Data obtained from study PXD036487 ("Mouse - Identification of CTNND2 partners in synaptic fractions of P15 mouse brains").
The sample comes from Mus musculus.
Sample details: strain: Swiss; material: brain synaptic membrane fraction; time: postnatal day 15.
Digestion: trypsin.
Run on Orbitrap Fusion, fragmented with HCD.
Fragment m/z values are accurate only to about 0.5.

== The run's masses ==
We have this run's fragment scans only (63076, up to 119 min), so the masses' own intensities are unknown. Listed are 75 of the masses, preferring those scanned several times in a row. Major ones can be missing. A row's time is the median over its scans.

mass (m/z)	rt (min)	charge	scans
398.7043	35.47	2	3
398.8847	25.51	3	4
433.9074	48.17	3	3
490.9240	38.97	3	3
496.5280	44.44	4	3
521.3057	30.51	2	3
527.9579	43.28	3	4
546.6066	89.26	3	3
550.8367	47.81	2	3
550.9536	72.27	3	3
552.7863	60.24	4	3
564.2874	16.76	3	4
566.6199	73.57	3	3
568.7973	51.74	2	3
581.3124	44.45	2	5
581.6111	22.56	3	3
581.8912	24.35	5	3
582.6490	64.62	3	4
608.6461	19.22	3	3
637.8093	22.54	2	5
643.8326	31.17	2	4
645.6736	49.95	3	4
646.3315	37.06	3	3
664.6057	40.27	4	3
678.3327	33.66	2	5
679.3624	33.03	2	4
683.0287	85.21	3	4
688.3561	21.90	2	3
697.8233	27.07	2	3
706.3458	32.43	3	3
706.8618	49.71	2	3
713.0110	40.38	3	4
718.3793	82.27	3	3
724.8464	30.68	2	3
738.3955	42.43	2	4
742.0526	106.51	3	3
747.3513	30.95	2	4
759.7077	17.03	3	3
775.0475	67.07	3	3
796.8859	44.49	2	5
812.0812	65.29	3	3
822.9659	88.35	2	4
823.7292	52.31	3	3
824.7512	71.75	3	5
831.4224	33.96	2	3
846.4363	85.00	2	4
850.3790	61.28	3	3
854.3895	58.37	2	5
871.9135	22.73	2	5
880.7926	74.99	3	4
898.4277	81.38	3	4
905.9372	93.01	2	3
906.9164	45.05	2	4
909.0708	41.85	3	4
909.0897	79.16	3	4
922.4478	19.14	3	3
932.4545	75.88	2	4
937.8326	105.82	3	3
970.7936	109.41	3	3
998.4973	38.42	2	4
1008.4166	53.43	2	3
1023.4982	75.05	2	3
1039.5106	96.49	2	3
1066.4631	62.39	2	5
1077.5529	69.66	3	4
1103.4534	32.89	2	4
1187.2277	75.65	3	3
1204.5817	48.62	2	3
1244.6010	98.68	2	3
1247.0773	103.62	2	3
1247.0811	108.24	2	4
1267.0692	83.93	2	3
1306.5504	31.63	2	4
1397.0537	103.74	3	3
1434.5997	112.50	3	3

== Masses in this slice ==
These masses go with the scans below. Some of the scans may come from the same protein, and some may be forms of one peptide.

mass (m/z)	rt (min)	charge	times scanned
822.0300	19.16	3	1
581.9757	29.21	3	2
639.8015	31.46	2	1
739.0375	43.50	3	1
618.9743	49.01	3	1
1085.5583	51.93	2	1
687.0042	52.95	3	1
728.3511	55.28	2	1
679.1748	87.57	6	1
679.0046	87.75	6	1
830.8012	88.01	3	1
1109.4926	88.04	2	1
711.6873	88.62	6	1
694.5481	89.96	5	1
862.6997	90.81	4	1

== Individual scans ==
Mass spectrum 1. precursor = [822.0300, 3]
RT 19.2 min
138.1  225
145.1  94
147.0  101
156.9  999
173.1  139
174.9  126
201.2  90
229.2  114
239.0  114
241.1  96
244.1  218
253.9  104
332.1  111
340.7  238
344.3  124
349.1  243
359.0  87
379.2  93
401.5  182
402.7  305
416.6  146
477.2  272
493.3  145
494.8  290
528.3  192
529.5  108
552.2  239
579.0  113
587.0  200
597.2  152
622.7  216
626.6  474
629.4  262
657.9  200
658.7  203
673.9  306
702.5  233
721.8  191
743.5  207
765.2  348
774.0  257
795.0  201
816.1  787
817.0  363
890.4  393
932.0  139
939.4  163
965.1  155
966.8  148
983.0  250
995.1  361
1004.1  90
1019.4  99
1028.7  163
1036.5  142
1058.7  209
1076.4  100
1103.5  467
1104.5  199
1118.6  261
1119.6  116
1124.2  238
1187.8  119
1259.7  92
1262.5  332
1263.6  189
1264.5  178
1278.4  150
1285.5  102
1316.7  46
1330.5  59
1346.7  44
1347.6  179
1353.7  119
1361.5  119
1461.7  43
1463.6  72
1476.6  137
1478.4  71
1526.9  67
Matched peaks: 349.1 [y3 +SSR], 477.2 [y4 +Q], 743.5 [y6 +EH], 494.8 [y8++ +MN], 1103.5 [y9 +D], 552.2 [y9++], 1259.7 [y11 +GV], 1346.7 [y12 +S], 673.9 [y12++], 1461.7 [y13 +D], 939.4 [y17++], 626.6 [y17+++], 402.7 [b7++], 890.4 [b8 +S], 1118.6 [b10 +LD], 1262.5 [b12 +SG], 1361.5 [b13 +V], 1476.6 [b14 +D], 1058.7 [b19++], 156.9 [y1-H2O], 244.1 [y2-H2O], 332.1 [y3-NH3], 597.2 [y5-NH3], 241.1 [b2-NH3], 816.1 [p-H2O+++], 1104.5 [y9 isotope], 1119.6 [b10 isotope], 1263.6 [b12 isotope]
Peptide: RTQSNDTSLDSGVDMNEHQSSR (prob. 99%)

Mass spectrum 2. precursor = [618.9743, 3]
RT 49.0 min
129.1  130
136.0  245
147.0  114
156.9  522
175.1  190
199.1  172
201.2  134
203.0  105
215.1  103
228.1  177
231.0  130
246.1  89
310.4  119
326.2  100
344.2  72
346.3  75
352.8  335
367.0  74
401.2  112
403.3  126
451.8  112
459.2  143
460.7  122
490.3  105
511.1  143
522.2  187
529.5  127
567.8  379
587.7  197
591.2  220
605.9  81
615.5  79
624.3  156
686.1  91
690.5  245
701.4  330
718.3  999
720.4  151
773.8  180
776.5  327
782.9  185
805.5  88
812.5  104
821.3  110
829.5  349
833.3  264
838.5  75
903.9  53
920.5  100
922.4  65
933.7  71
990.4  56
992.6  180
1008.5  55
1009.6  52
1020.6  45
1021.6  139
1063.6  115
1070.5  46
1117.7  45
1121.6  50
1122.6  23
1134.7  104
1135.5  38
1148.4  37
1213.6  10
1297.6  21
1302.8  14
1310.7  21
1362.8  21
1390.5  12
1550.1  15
Matched peaks: 175.1 [y1 +R], 403.3 [y3 +ID], 490.3 [y4 +S], 591.2 [y5 +T], 720.4 [y6 +E], 821.3 [y7 +T], 922.4 [y8 +T], 1297.6 [y11 +DIF], 215.1 [b2 +VD], 567.8 [b11++], 156.9 [y1-H2O], 718.3 [b14-H2O++ or b14-NH3++]
Peptide: VDGKTGDIFTTETSIDR (prob. 99%)

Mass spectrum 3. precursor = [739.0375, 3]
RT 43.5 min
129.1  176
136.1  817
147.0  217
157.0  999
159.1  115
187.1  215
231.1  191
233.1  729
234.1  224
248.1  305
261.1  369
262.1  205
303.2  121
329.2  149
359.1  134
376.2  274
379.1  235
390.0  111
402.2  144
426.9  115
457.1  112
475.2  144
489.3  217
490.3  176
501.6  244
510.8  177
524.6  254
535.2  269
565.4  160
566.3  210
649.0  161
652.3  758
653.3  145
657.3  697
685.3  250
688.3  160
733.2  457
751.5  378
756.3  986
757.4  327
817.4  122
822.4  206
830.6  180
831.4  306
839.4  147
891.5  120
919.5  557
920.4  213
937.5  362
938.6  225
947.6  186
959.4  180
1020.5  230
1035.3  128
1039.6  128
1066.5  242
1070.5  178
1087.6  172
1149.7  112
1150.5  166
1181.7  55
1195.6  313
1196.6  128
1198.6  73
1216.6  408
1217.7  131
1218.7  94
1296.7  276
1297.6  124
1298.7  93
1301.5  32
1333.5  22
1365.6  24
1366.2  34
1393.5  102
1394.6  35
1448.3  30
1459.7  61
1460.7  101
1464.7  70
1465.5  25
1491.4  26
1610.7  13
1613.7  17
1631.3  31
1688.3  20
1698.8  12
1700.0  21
Matched peaks: 147.0 [y1 +K], 303.2 [y2 +R], 402.2 [y3 +V], 565.4 [y4 +Y], 652.3 [y5 +S], 751.5 [y6 +V], 376.2 [y6++], 822.4 [y7 +A], 937.5 [y8 +D], 1066.5 [y9 +E], 1195.6 [y10 +E], 1296.7 [y11 +T], 1459.7 [y12 +Y], 657.3 [b7], 329.2 [b7++], 756.3 [b8 +V], 919.5 [b9 +Y], 1020.5 [b10 +T], 510.8 [b10++], 1149.7 [b11 +E], 1393.5 [b13 +ED], 1464.7 [b14 +A], 1035.3 [b19++], 566.3 [b11-H2O++], 688.3 [b13-H2O++], 129.1 [a1], 1365.6 [a13], 649.0 [y11++ or y17+++], 817.4 [b16-NH3++ or b16-H2O++], 136.1 [Y immonium], 653.3 [y5 isotope], 757.4 [b8 isotope], 938.6 [y8 isotope], 1196.6 [y10 isotope], 1297.6 [y11 isotope], 1394.6 [b13 isotope]
Peptide: RGGVSAEVYTEEDAVSYVRK (prob. 99%)

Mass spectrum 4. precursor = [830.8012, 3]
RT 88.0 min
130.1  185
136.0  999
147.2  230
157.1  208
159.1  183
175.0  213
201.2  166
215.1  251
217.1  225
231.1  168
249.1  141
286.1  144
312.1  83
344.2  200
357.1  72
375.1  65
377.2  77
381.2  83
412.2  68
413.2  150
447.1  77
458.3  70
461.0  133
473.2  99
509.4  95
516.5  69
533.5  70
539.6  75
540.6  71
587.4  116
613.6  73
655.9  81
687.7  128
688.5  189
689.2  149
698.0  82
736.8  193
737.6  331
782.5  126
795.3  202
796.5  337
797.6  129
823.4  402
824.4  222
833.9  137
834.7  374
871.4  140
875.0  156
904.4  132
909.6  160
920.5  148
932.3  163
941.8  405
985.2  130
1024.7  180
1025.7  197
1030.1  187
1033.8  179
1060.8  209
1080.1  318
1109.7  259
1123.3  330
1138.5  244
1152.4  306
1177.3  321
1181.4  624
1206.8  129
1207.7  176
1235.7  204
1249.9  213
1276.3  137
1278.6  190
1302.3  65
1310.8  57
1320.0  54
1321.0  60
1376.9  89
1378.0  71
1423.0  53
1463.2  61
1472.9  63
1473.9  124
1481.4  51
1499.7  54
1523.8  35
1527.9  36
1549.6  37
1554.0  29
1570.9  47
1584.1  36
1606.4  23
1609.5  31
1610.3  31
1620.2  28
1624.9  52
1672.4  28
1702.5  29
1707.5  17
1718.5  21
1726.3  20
Matched peaks: 175.0 [y1 +R], 473.2 [y5], 1181.4 [y12], 1278.6 [y13 +P], 688.5 [y14++ +P], 1472.9 [y15 +P], 736.8 [y15++], 833.9 [y17++ +PP], 286.1 [b2 +ER], 823.4 [b7], 412.2 [b7++], 920.5 [b8 +P], 461.0 [b8++], 509.4 [b9++ +P], 157.1 [y1-H2O], 215.1 [y2-NH3], 795.3 [y8-NH3 or a7], 824.4 [b7 isotope]
Peptide: ERETPPLPPPPPAANLLLLGPSGR selected as M+1 (prob. 99%)

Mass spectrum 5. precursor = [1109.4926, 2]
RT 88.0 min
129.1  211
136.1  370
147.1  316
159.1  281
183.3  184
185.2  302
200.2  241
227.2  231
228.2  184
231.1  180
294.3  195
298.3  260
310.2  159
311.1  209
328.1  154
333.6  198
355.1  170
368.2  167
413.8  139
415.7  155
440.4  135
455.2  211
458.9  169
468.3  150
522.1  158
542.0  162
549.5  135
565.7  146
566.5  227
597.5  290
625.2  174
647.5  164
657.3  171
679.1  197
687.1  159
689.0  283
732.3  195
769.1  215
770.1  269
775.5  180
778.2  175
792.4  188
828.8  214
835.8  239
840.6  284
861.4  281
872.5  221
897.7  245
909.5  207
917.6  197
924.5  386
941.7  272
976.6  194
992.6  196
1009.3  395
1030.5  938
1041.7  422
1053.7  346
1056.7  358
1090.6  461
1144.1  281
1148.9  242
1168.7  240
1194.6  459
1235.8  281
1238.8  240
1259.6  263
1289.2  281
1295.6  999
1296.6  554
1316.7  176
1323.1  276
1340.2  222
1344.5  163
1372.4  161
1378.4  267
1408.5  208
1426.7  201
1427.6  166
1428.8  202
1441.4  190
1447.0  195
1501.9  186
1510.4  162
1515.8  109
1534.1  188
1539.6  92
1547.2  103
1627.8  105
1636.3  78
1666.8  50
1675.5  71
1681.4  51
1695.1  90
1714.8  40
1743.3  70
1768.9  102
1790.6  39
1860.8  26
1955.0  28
Matched peaks: 147.1 [y1 +K], 657.3 [y5], 1295.6 [y10], 1426.7 [y11 +M], 1539.6 [y12 +L], 1030.5 [y16++], 159.1 [b2 +SA], 679.1 [b6], 792.4 [b7 +L], 129.1 [y1-H2O], 775.5 [b7-NH3], 294.3 [y2 or a3], 136.1 [Y immonium], 1296.6 [y10 isotope], 1427.6 [y11 isotope]
Peptide: SAYENNLMPYTNYTFDFK (prob. 90%)

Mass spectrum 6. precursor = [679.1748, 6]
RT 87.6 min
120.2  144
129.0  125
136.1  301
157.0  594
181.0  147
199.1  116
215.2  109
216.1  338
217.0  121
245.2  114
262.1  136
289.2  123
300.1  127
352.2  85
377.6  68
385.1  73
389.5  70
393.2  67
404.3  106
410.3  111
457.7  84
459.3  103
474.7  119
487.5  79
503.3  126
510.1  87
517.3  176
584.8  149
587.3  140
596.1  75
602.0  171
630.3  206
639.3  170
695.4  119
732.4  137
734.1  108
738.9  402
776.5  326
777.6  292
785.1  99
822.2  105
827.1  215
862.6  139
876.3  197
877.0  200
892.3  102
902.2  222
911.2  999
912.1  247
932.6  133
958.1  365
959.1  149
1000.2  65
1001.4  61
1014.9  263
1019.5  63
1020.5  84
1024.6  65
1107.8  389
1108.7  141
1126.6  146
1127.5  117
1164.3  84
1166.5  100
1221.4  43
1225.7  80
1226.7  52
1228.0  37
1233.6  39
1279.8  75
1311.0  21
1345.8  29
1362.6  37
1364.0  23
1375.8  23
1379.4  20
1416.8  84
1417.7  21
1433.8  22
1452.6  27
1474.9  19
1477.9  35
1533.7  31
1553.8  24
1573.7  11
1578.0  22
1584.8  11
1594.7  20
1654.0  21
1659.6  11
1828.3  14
Matched peaks: 262.1 [y2 +SR], 503.3 [y4 +LQ], 1166.5 [y9], 1279.8 [y10 +L], 1416.8 [y11 +H], 1553.8 [y12 +H], 827.1 [y13++ +V], 958.1 [y15++ +YV], 1014.9 [y16++ +L], 1107.8 [y18++ +GE], 738.9 [y18+++], 1164.3 [y19++ +I], 776.5 [y19+++], 1228.0 [y20++ +Q], 1126.6 [y29+++], 289.2 [b4++], 410.3 [b6++ +NQ], 474.7 [b7++ +E], 1019.5 [b8 +A], 1379.4 [b12], 157.0 [y1-H2O], 245.2 [y2-NH3], 1362.6 [b12-NH3], 120.2 [F immonium], 136.1 [Y immonium], 1417.7 [y11 isotope]
Peptide: YRQENQEAVGGFFSQIGELYVVHHLWAYKDLQSR selected as M+2 (prob. 95%)

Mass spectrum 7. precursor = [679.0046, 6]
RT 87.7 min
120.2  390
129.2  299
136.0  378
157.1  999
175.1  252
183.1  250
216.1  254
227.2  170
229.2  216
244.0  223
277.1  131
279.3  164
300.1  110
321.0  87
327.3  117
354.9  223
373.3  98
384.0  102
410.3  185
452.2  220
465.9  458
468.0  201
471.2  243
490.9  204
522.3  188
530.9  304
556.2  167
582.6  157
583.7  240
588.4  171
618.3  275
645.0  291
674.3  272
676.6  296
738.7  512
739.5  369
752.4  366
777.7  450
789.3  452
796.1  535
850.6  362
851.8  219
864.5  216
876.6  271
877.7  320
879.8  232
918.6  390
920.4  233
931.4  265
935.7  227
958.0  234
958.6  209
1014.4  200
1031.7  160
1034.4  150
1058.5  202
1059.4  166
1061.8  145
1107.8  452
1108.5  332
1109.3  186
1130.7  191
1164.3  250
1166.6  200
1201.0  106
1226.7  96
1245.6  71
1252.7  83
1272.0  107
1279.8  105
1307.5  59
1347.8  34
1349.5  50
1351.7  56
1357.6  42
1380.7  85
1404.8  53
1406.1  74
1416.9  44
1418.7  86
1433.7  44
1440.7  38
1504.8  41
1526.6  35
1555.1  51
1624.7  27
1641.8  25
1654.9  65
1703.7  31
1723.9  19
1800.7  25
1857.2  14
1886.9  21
Matched peaks: 175.1 [y1 +R], 618.3 [y5], 490.9 [y8++ +AYK], 1166.6 [y9 +W], 1279.8 [y10 +L], 1416.9 [y11 +H], 777.7 [y12++ +H], 876.6 [y14++ +VV], 958.0 [y15++ +Y], 1107.8 [y18++ +GEL], 738.7 [y18+++], 1164.3 [y19++ +I], 1272.0 [y21++ +SQ], 1418.7 [y23++ +FF], 321.0 [b2 +YR[Deamidated]], 1380.7 [b12], 1108.5 [b28+++], 157.1 [y1-H2O], 674.3 [b5-H2O], 931.4 [b7-H2O], 120.2 [F immonium], 136.0 [Y immonium]
Peptide: YR[Deamidated]QENQEAVGGFFSQIGELYVVHHLWAYKDLQSR (prob. 75%)

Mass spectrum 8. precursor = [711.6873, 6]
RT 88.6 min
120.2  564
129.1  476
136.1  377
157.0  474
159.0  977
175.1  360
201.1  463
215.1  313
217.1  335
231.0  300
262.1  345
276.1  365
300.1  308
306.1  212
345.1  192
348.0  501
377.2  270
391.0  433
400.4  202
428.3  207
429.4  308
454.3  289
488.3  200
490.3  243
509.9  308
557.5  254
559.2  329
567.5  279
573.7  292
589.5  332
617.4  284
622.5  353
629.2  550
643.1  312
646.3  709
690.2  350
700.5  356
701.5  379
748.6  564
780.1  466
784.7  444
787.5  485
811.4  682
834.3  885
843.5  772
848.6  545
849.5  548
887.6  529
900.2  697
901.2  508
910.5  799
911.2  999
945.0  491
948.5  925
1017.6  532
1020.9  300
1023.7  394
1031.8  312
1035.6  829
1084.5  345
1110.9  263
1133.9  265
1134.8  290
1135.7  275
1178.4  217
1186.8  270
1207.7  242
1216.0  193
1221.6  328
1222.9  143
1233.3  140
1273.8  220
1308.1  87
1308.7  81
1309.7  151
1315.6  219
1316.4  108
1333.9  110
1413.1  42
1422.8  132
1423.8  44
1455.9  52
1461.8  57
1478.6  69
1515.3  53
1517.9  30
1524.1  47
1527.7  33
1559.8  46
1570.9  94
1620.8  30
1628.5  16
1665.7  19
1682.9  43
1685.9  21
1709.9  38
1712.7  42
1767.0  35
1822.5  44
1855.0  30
Matched peaks: 175.1 [y1 +R], 276.1 [y2 +T], 690.2 [y5 +REE], 509.9 [y8++ +LQS], 567.5 [y9++ +D], 748.6 [y12++ +AYK], 1084.5 [y17++], 1216.0 [y19++ +YV], 848.6 [y20+++ +L], 910.5 [y22+++ +GE], 948.5 [y23+++ +I], 629.2 [b5], 700.5 [b6 +A], 400.4 [b7++ +V], 1207.7 [b11], 1422.8 [b13 +SQ], 1133.9 [y18++ or y9], 120.2 [F immonium], 136.1 [Y immonium], 159.0 [W immonium], 1423.8 [b13 isotope]
Peptide: QENQEAVGGFFSQIGELYVVHHLWAYKDLQSREETR selected as M+1 (prob. 80%)

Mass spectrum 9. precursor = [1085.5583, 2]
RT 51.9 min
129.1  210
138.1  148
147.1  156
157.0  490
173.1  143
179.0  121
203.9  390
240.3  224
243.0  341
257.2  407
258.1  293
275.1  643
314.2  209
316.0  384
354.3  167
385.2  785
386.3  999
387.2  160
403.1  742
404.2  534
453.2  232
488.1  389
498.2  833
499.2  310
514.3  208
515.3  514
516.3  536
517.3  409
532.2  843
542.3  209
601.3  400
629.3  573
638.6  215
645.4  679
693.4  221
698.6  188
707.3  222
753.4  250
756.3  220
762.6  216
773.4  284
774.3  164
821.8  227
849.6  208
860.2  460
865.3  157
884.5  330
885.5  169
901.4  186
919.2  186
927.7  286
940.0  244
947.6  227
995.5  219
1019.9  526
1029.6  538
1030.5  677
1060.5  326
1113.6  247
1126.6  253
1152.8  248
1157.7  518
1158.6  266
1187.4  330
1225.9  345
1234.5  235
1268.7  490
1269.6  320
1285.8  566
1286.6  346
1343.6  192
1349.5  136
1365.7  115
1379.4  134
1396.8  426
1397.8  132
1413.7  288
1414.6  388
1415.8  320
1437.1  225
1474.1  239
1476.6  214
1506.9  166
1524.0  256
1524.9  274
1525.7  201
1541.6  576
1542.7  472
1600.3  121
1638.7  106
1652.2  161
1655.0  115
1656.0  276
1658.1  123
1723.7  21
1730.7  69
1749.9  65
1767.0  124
Matched peaks: 147.1 [y1 +K], 275.1 [y2 +Q], 532.2 [y4 +QE], 645.4 [y5 +L], 773.4 [y6 +Q], 901.4 [y7 +Q], 1029.6 [y8 +Q], 1157.7 [y9 +Q], 1285.8 [y10 +Q], 1413.7 [y11 +Q], 707.3 [y11++], 1541.6 [y12 +Q], 1655.0 [y13 +I], 884.5 [y14++ +L], 316.0 [b3 +SDL], 403.1 [b4 +S], 516.3 [b5 +L], 629.3 [b6 +I], 1525.7 [b13], 1638.7 [b14 +L], 1767.0 [b15 +Q], 129.1 [y1-H2O], 257.2 [y2-H2O], 514.3 [y4-H2O], 756.3 [y6-NH3], 385.2 [b4-H2O], 498.2 [b5-H2O], 995.5 [b9-H2O], 1113.6 [a10], 499.2 [b5-H2O isotope], 774.3 [y6 isotope], 1158.6 [y9 isotope], 1286.6 [y10 isotope], 1542.7 [y12 isotope]
Peptide: SDLSLIQQQQQQQLQEQK (prob. 99%)

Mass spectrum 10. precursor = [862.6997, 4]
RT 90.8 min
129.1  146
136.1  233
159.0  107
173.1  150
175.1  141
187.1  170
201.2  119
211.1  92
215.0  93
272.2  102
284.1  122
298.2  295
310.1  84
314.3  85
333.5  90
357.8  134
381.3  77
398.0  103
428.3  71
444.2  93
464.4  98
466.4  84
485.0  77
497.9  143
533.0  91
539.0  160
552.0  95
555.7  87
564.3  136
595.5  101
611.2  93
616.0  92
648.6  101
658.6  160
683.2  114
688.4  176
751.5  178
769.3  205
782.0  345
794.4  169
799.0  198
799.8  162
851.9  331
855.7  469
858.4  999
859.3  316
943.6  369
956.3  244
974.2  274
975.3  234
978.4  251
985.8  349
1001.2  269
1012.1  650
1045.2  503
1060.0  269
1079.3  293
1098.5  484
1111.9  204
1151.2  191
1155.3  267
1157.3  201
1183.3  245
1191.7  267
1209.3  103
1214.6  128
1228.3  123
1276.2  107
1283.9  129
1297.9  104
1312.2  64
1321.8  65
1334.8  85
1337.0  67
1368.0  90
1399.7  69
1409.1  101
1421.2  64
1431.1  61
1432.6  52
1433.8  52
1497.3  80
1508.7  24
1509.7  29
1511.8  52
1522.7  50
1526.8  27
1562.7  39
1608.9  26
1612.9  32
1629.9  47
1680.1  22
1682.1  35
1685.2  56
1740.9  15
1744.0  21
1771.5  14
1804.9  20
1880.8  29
Matched peaks: 175.1 [y1 +R], 272.2 [y2 +P], 428.3 [y3 +R], 782.0 [y21+++], 1368.0 [y24++ +YVE], 1432.6 [y25++ +E], 943.6 [b17++], 1098.5 [b19++ +YF], 1191.7 [b21++ +GE], 1283.9 [b23++ +IA], 751.5 [y6-NH3], 1399.7 [b12-NH3], 1511.8 [b13-H2O], 129.1 [a1], 136.1 [Y immonium]
Peptide: RSPNEEYVEVGRLGPSDYFGEIALLLNRPR selected as M+1 (prob. 65%); alternatively RSPNEEYVEVGRLGPSDYFGEIALLLN[Deamidated]RPR (prob. 10%)
The extra dalton could be deamidation or an isotope peak.

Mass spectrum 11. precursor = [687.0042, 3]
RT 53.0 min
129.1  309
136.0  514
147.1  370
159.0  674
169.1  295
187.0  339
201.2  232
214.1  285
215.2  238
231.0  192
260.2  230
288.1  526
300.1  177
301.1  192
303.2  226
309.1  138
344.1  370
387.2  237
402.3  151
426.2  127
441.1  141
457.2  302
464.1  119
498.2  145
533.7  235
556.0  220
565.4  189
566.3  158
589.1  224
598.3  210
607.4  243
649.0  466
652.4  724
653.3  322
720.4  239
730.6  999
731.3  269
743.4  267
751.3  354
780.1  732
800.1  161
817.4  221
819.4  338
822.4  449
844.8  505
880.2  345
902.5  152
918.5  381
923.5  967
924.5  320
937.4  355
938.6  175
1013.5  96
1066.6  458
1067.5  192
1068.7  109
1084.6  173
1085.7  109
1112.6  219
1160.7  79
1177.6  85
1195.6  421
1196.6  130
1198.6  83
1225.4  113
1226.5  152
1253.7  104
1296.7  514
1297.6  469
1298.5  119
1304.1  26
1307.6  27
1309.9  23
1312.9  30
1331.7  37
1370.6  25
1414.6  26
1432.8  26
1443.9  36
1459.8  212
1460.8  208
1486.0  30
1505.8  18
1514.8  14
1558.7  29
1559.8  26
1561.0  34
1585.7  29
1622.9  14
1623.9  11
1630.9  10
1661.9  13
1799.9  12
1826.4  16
Against scan 3, this peptide measures about 156.10 Da lighter. The peaks in common include that scan's y5, y6, y7, y8, y9, y10, y11 and y12.
Matched peaks: 147.1 [y1 +K], 303.2 [y2 +R], 402.3 [y3 +V], 565.4 [y4 +Y], 652.4 [y5 +S], 751.3 [y6 +V], 822.4 [y7 +A], 937.4 [y8 +D], 1066.6 [y9 +E], 533.7 [y9++], 1195.6 [y10 +E], 598.3 [y10++], 1296.7 [y11 +T], 649.0 [y11++], 1459.8 [y12 +Y], 730.6 [y12++], 1558.7 [y13 +V], 780.1 [y13++], 844.8 [y14++ +E], 880.2 [y15++ +A], 923.5 [y16++ +S], 214.1 [b3 +GGV], 301.1 [b4 +S], 129.1 [y1-H2O], 1177.6 [y10-H2O], 136.0 [Y immonium], 653.3 [y5 isotope], 938.6 [y8 isotope], 1067.5 [y9 isotope], 1196.6 [y10 isotope], 1297.6 [y11 isotope], 1460.8 [y12 isotope], 1559.8 [y13 isotope]
Peptide: GGVSAEVYTEEDAVSYVRK (prob. 99%)

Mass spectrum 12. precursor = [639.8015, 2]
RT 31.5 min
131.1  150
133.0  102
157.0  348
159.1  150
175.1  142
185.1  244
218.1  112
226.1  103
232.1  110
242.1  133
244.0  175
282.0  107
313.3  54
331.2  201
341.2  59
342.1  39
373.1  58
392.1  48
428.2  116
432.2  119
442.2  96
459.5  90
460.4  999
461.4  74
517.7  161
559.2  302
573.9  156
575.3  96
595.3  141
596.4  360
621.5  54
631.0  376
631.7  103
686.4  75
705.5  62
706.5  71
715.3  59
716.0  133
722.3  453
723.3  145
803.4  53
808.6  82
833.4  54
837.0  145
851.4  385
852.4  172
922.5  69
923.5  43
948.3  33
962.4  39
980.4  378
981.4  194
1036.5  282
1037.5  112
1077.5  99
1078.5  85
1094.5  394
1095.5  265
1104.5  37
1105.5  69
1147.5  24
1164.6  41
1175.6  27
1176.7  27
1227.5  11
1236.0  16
Matched peaks: 175.1 [y1 +R], 232.1 [y2 +G], 331.2 [y3 +V], 460.4 [y4 +E], 559.2 [y5 +V], 722.3 [y6 +Y], 851.4 [y7 +E], 980.4 [y8 +E], 1094.5 [y9 +N], 596.4 [y10++ +P], 185.1 [b2 +SP], 428.2 [b4 +NE], 948.3 [b8], 1104.5 [b10 +VG], 313.3 [y3-H2O], 442.2 [y4-H2O], 833.4 [y7-H2O], 962.4 [y8-H2O], 1077.5 [y9-NH3], 282.0 [b3-NH3], 157.0 [a2], 631.0 [p-H2O++], 631.7 [p-NH3++], 461.4 [y4 isotope], 723.3 [y6 isotope], 852.4 [y7 isotope], 981.4 [y8 isotope], 1078.5 [y9-NH3 isotope], 1095.5 [y9 isotope]
Peptide: SPNEEYVEVGR (prob. 99%)

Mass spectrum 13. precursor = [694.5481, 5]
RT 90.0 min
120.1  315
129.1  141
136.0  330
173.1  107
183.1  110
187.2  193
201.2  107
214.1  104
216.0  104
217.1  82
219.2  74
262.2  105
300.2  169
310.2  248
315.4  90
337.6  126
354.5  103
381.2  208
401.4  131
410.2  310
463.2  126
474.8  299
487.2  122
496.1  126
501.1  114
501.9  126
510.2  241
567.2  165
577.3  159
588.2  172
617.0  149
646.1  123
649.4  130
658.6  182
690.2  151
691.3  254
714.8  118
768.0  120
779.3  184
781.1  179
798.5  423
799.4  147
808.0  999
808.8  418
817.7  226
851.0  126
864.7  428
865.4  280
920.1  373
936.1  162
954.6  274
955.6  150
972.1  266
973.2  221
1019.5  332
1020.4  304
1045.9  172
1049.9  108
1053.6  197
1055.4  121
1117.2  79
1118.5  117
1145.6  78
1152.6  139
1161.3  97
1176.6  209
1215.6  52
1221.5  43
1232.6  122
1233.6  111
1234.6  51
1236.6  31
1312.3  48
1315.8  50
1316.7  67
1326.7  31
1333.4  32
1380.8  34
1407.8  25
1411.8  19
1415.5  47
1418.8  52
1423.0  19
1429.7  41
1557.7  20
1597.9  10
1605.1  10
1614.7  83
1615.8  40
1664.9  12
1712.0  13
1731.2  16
Matched peaks: 310.2 [y2 +YK], 381.2 [y3 +A], 567.2 [y4 +W], 954.6 [y7 +HHL], 1053.6 [y8 +V], 1152.6 [y9 +V], 1315.8 [y10 +Y], 658.6 [y10++], 1557.7 [y12 +EL], 1614.7 [y13 +G], 864.7 [y14++ +I], 972.1 [y16++ +SQ], 1045.9 [y17++ +F], 1176.6 [y20++ +GGF], 577.3 [b4], 691.3 [b5 +N], 410.2 [b6++ +Q], 474.8 [b7++ +E], 1019.5 [b8 +A], 510.2 [b8++], 1118.5 [b9 +V], 588.2 [b10++ +G], 1232.6 [b11 +G], 617.0 [b11++], 1326.7 [b23++], 129.1 [y1-H2O], 1316.7 [y23-H2O++], 1380.8 [y24-H2O++], 1215.6 [b11-NH3], 798.5 [b14-H2O++], 120.1 [F immonium], 136.0 [Y immonium], 955.6 [y7 isotope], 1233.6 [b11 isotope], 1615.8 [y13 isotope]
Peptide: YRQENQEAVGGFFSQIGELYVVHHLWAYK (prob. 99%)

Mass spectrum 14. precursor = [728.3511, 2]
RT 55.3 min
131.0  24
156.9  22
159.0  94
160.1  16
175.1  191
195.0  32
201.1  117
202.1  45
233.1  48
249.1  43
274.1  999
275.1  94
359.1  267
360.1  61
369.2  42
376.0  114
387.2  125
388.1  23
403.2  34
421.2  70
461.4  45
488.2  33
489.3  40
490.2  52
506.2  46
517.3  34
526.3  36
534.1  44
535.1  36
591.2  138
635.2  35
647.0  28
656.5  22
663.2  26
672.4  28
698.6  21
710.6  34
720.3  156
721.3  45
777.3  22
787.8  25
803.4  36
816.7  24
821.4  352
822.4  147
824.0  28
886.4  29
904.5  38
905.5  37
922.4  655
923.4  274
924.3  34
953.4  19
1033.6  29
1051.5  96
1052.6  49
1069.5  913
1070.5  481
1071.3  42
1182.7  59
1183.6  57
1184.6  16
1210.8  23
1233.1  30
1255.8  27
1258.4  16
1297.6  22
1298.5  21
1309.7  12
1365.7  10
Compared with scan 2, this peptide measures about 399.21 Da lighter. The peaks in common include scan 2's y1, y3, y4, y5, y6, y7, y8 and y11.
Matched peaks: 175.1 [y1 +R], 403.2 [y3 +ID], 490.2 [y4 +S], 591.2 [y5 +T], 720.3 [y6 +E], 821.4 [y7 +T], 922.4 [y8 +T], 1069.5 [y9 +F], 1182.7 [y10 +I], 1297.6 [y11 +D], 159.0 [b2 +TG], 274.1 [b3 +D], 387.2 [b4 +I], 534.1 [b5 +F], 635.2 [b6 +T], 803.4 [y7-H2O], 904.5 [y8-H2O], 1051.5 [y9-H2O], 369.2 [b4-H2O], 131.0 [a2], 359.1 [a4], 506.2 [a5], 388.1 [b4 isotope], 721.3 [y6 isotope], 822.4 [y7 isotope], 923.4 [y8 isotope], 1052.6 [y9-H2O isotope], 1070.5 [y9 isotope], 1298.5 [y11 isotope]
Peptide: TGDIFTTETSIDR (prob. 99%)

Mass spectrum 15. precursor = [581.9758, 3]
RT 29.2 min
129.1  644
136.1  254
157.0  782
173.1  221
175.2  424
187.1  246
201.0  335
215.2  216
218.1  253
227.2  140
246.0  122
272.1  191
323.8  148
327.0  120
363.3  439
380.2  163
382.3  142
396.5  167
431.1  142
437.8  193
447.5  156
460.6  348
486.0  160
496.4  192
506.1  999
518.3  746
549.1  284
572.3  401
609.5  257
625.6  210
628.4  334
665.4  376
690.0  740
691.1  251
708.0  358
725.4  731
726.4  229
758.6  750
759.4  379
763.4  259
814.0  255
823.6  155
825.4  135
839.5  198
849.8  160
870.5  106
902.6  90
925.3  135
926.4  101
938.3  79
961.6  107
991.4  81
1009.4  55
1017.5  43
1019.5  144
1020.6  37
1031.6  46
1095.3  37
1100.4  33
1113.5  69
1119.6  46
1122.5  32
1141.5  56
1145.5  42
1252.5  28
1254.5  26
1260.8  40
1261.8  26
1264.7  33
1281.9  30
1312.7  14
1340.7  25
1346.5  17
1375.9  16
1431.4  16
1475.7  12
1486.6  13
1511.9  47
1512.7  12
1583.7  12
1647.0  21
Matched peaks: 175.2 [y1 +R], 628.4 [y6], 725.4 [y7 +P], 363.3 [y7++], 625.6 [y12++], 690.0 [y13++ +E], 758.6 [y14++ +H], 506.1 [y14+++], 549.1 [y15+++ +E], 1019.5 [b9], 1260.8 [b12 +PSG], 157.0 [y1-H2O], 961.6 [y10-NH3], 814.0 [y15-H2O++], 201.0 [a2], 460.6 [b8++ or y13+++], 726.4 [y7 isotope], 1020.6 [b9 isotope], 1261.8 [b12 isotope]
Peptide: VEHEDRGPVPSGIPVR (prob. 99%)

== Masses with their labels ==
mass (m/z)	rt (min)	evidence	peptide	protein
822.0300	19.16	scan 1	RTQSNDTSLDSGVDMNEHQSSR	Fam171b (or a close relative)
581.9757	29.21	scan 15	VEHEDRGPVPSGIPVR	Nyap1
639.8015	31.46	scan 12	SPNEEYVEVGR	Prkar1b
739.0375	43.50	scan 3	RGGVSAEVYTEEDAVSYVRK	Prkar1b
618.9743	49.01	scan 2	VDGKTGDIFTTETSIDR	Pcdh1
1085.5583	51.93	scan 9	SDLSLIQQQQQQQLQEQK	Fam171b
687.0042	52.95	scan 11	GGVSAEVYTEEDAVSYVRK	Prkar1b
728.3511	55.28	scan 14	TGDIFTTETSIDR	Pcdh1
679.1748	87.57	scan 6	YRQENQEAVGGFFSQIGELYVVHHLWAYKDLQSR selected as M+2	Nipsnap1
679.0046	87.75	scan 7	YR[Deamidated]QENQEAVGGFFSQIGELYVVHHLWAYKDLQSR (uncertain)	Nipsnap1, if the peptide is right
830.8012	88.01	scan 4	ERETPPLPPPPPAANLLLLGPSGR selected as M+1	Nyap1
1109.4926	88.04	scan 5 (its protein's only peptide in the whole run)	SAYENNLMPYTNYTFDFK	Cnot6l (rests on one peptide)
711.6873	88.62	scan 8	QENQEAVGGFFSQIGELYVVHHLWAYKDLQSREETR selected as M+1 (uncertain)	Nipsnap1, if the peptide is right
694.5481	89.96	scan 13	YRQENQEAVGGFFSQIGELYVVHHLWAYK	Nipsnap1
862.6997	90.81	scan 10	RSPNEEYVEVGRLGPSDYFGEIALLLNRPR selected as M+1 (uncertain)	Prkar1b, if the peptide is right

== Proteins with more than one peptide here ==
- Scans 1 and 9: 2 peptides of Isoform 2 of Protein FAM171B (Fam171b, Q14CH0-2). These scans cover residues 37-54 and 691-712 of its 821 residues. 1 of the peptides could also come from a close relative.
- Scans 2 and 14: 2 peptides of Protocadherin 1 (Pcdh1, Q8CFX3). These scans cover residues 79-95 of its 1038 residues.
- Scans 3, 11 and 12: 3 peptides of cAMP-dependent protein kinase type I-beta regulatory subunit (Prkar1b, P12849). These scans cover residues 97-116 and 307-317 of its 381 residues. Scan 10 may belong here too.
- Scans 4 and 15: 2 peptides of Neuronal tyrosine-phosphorylated phosphoinositide-3-kinase adapter 1 (Nyap1, Q6PFX7). These scans cover residues 377-400 and 662-677 of its 833 residues.
- Scans 6 and 13: 2 peptides of Protein NipSnap homolog 1 (Nipsnap1, O55125). These scans cover residues 210-243 of its 284 residues. Scans 7 and 8 may belong here too.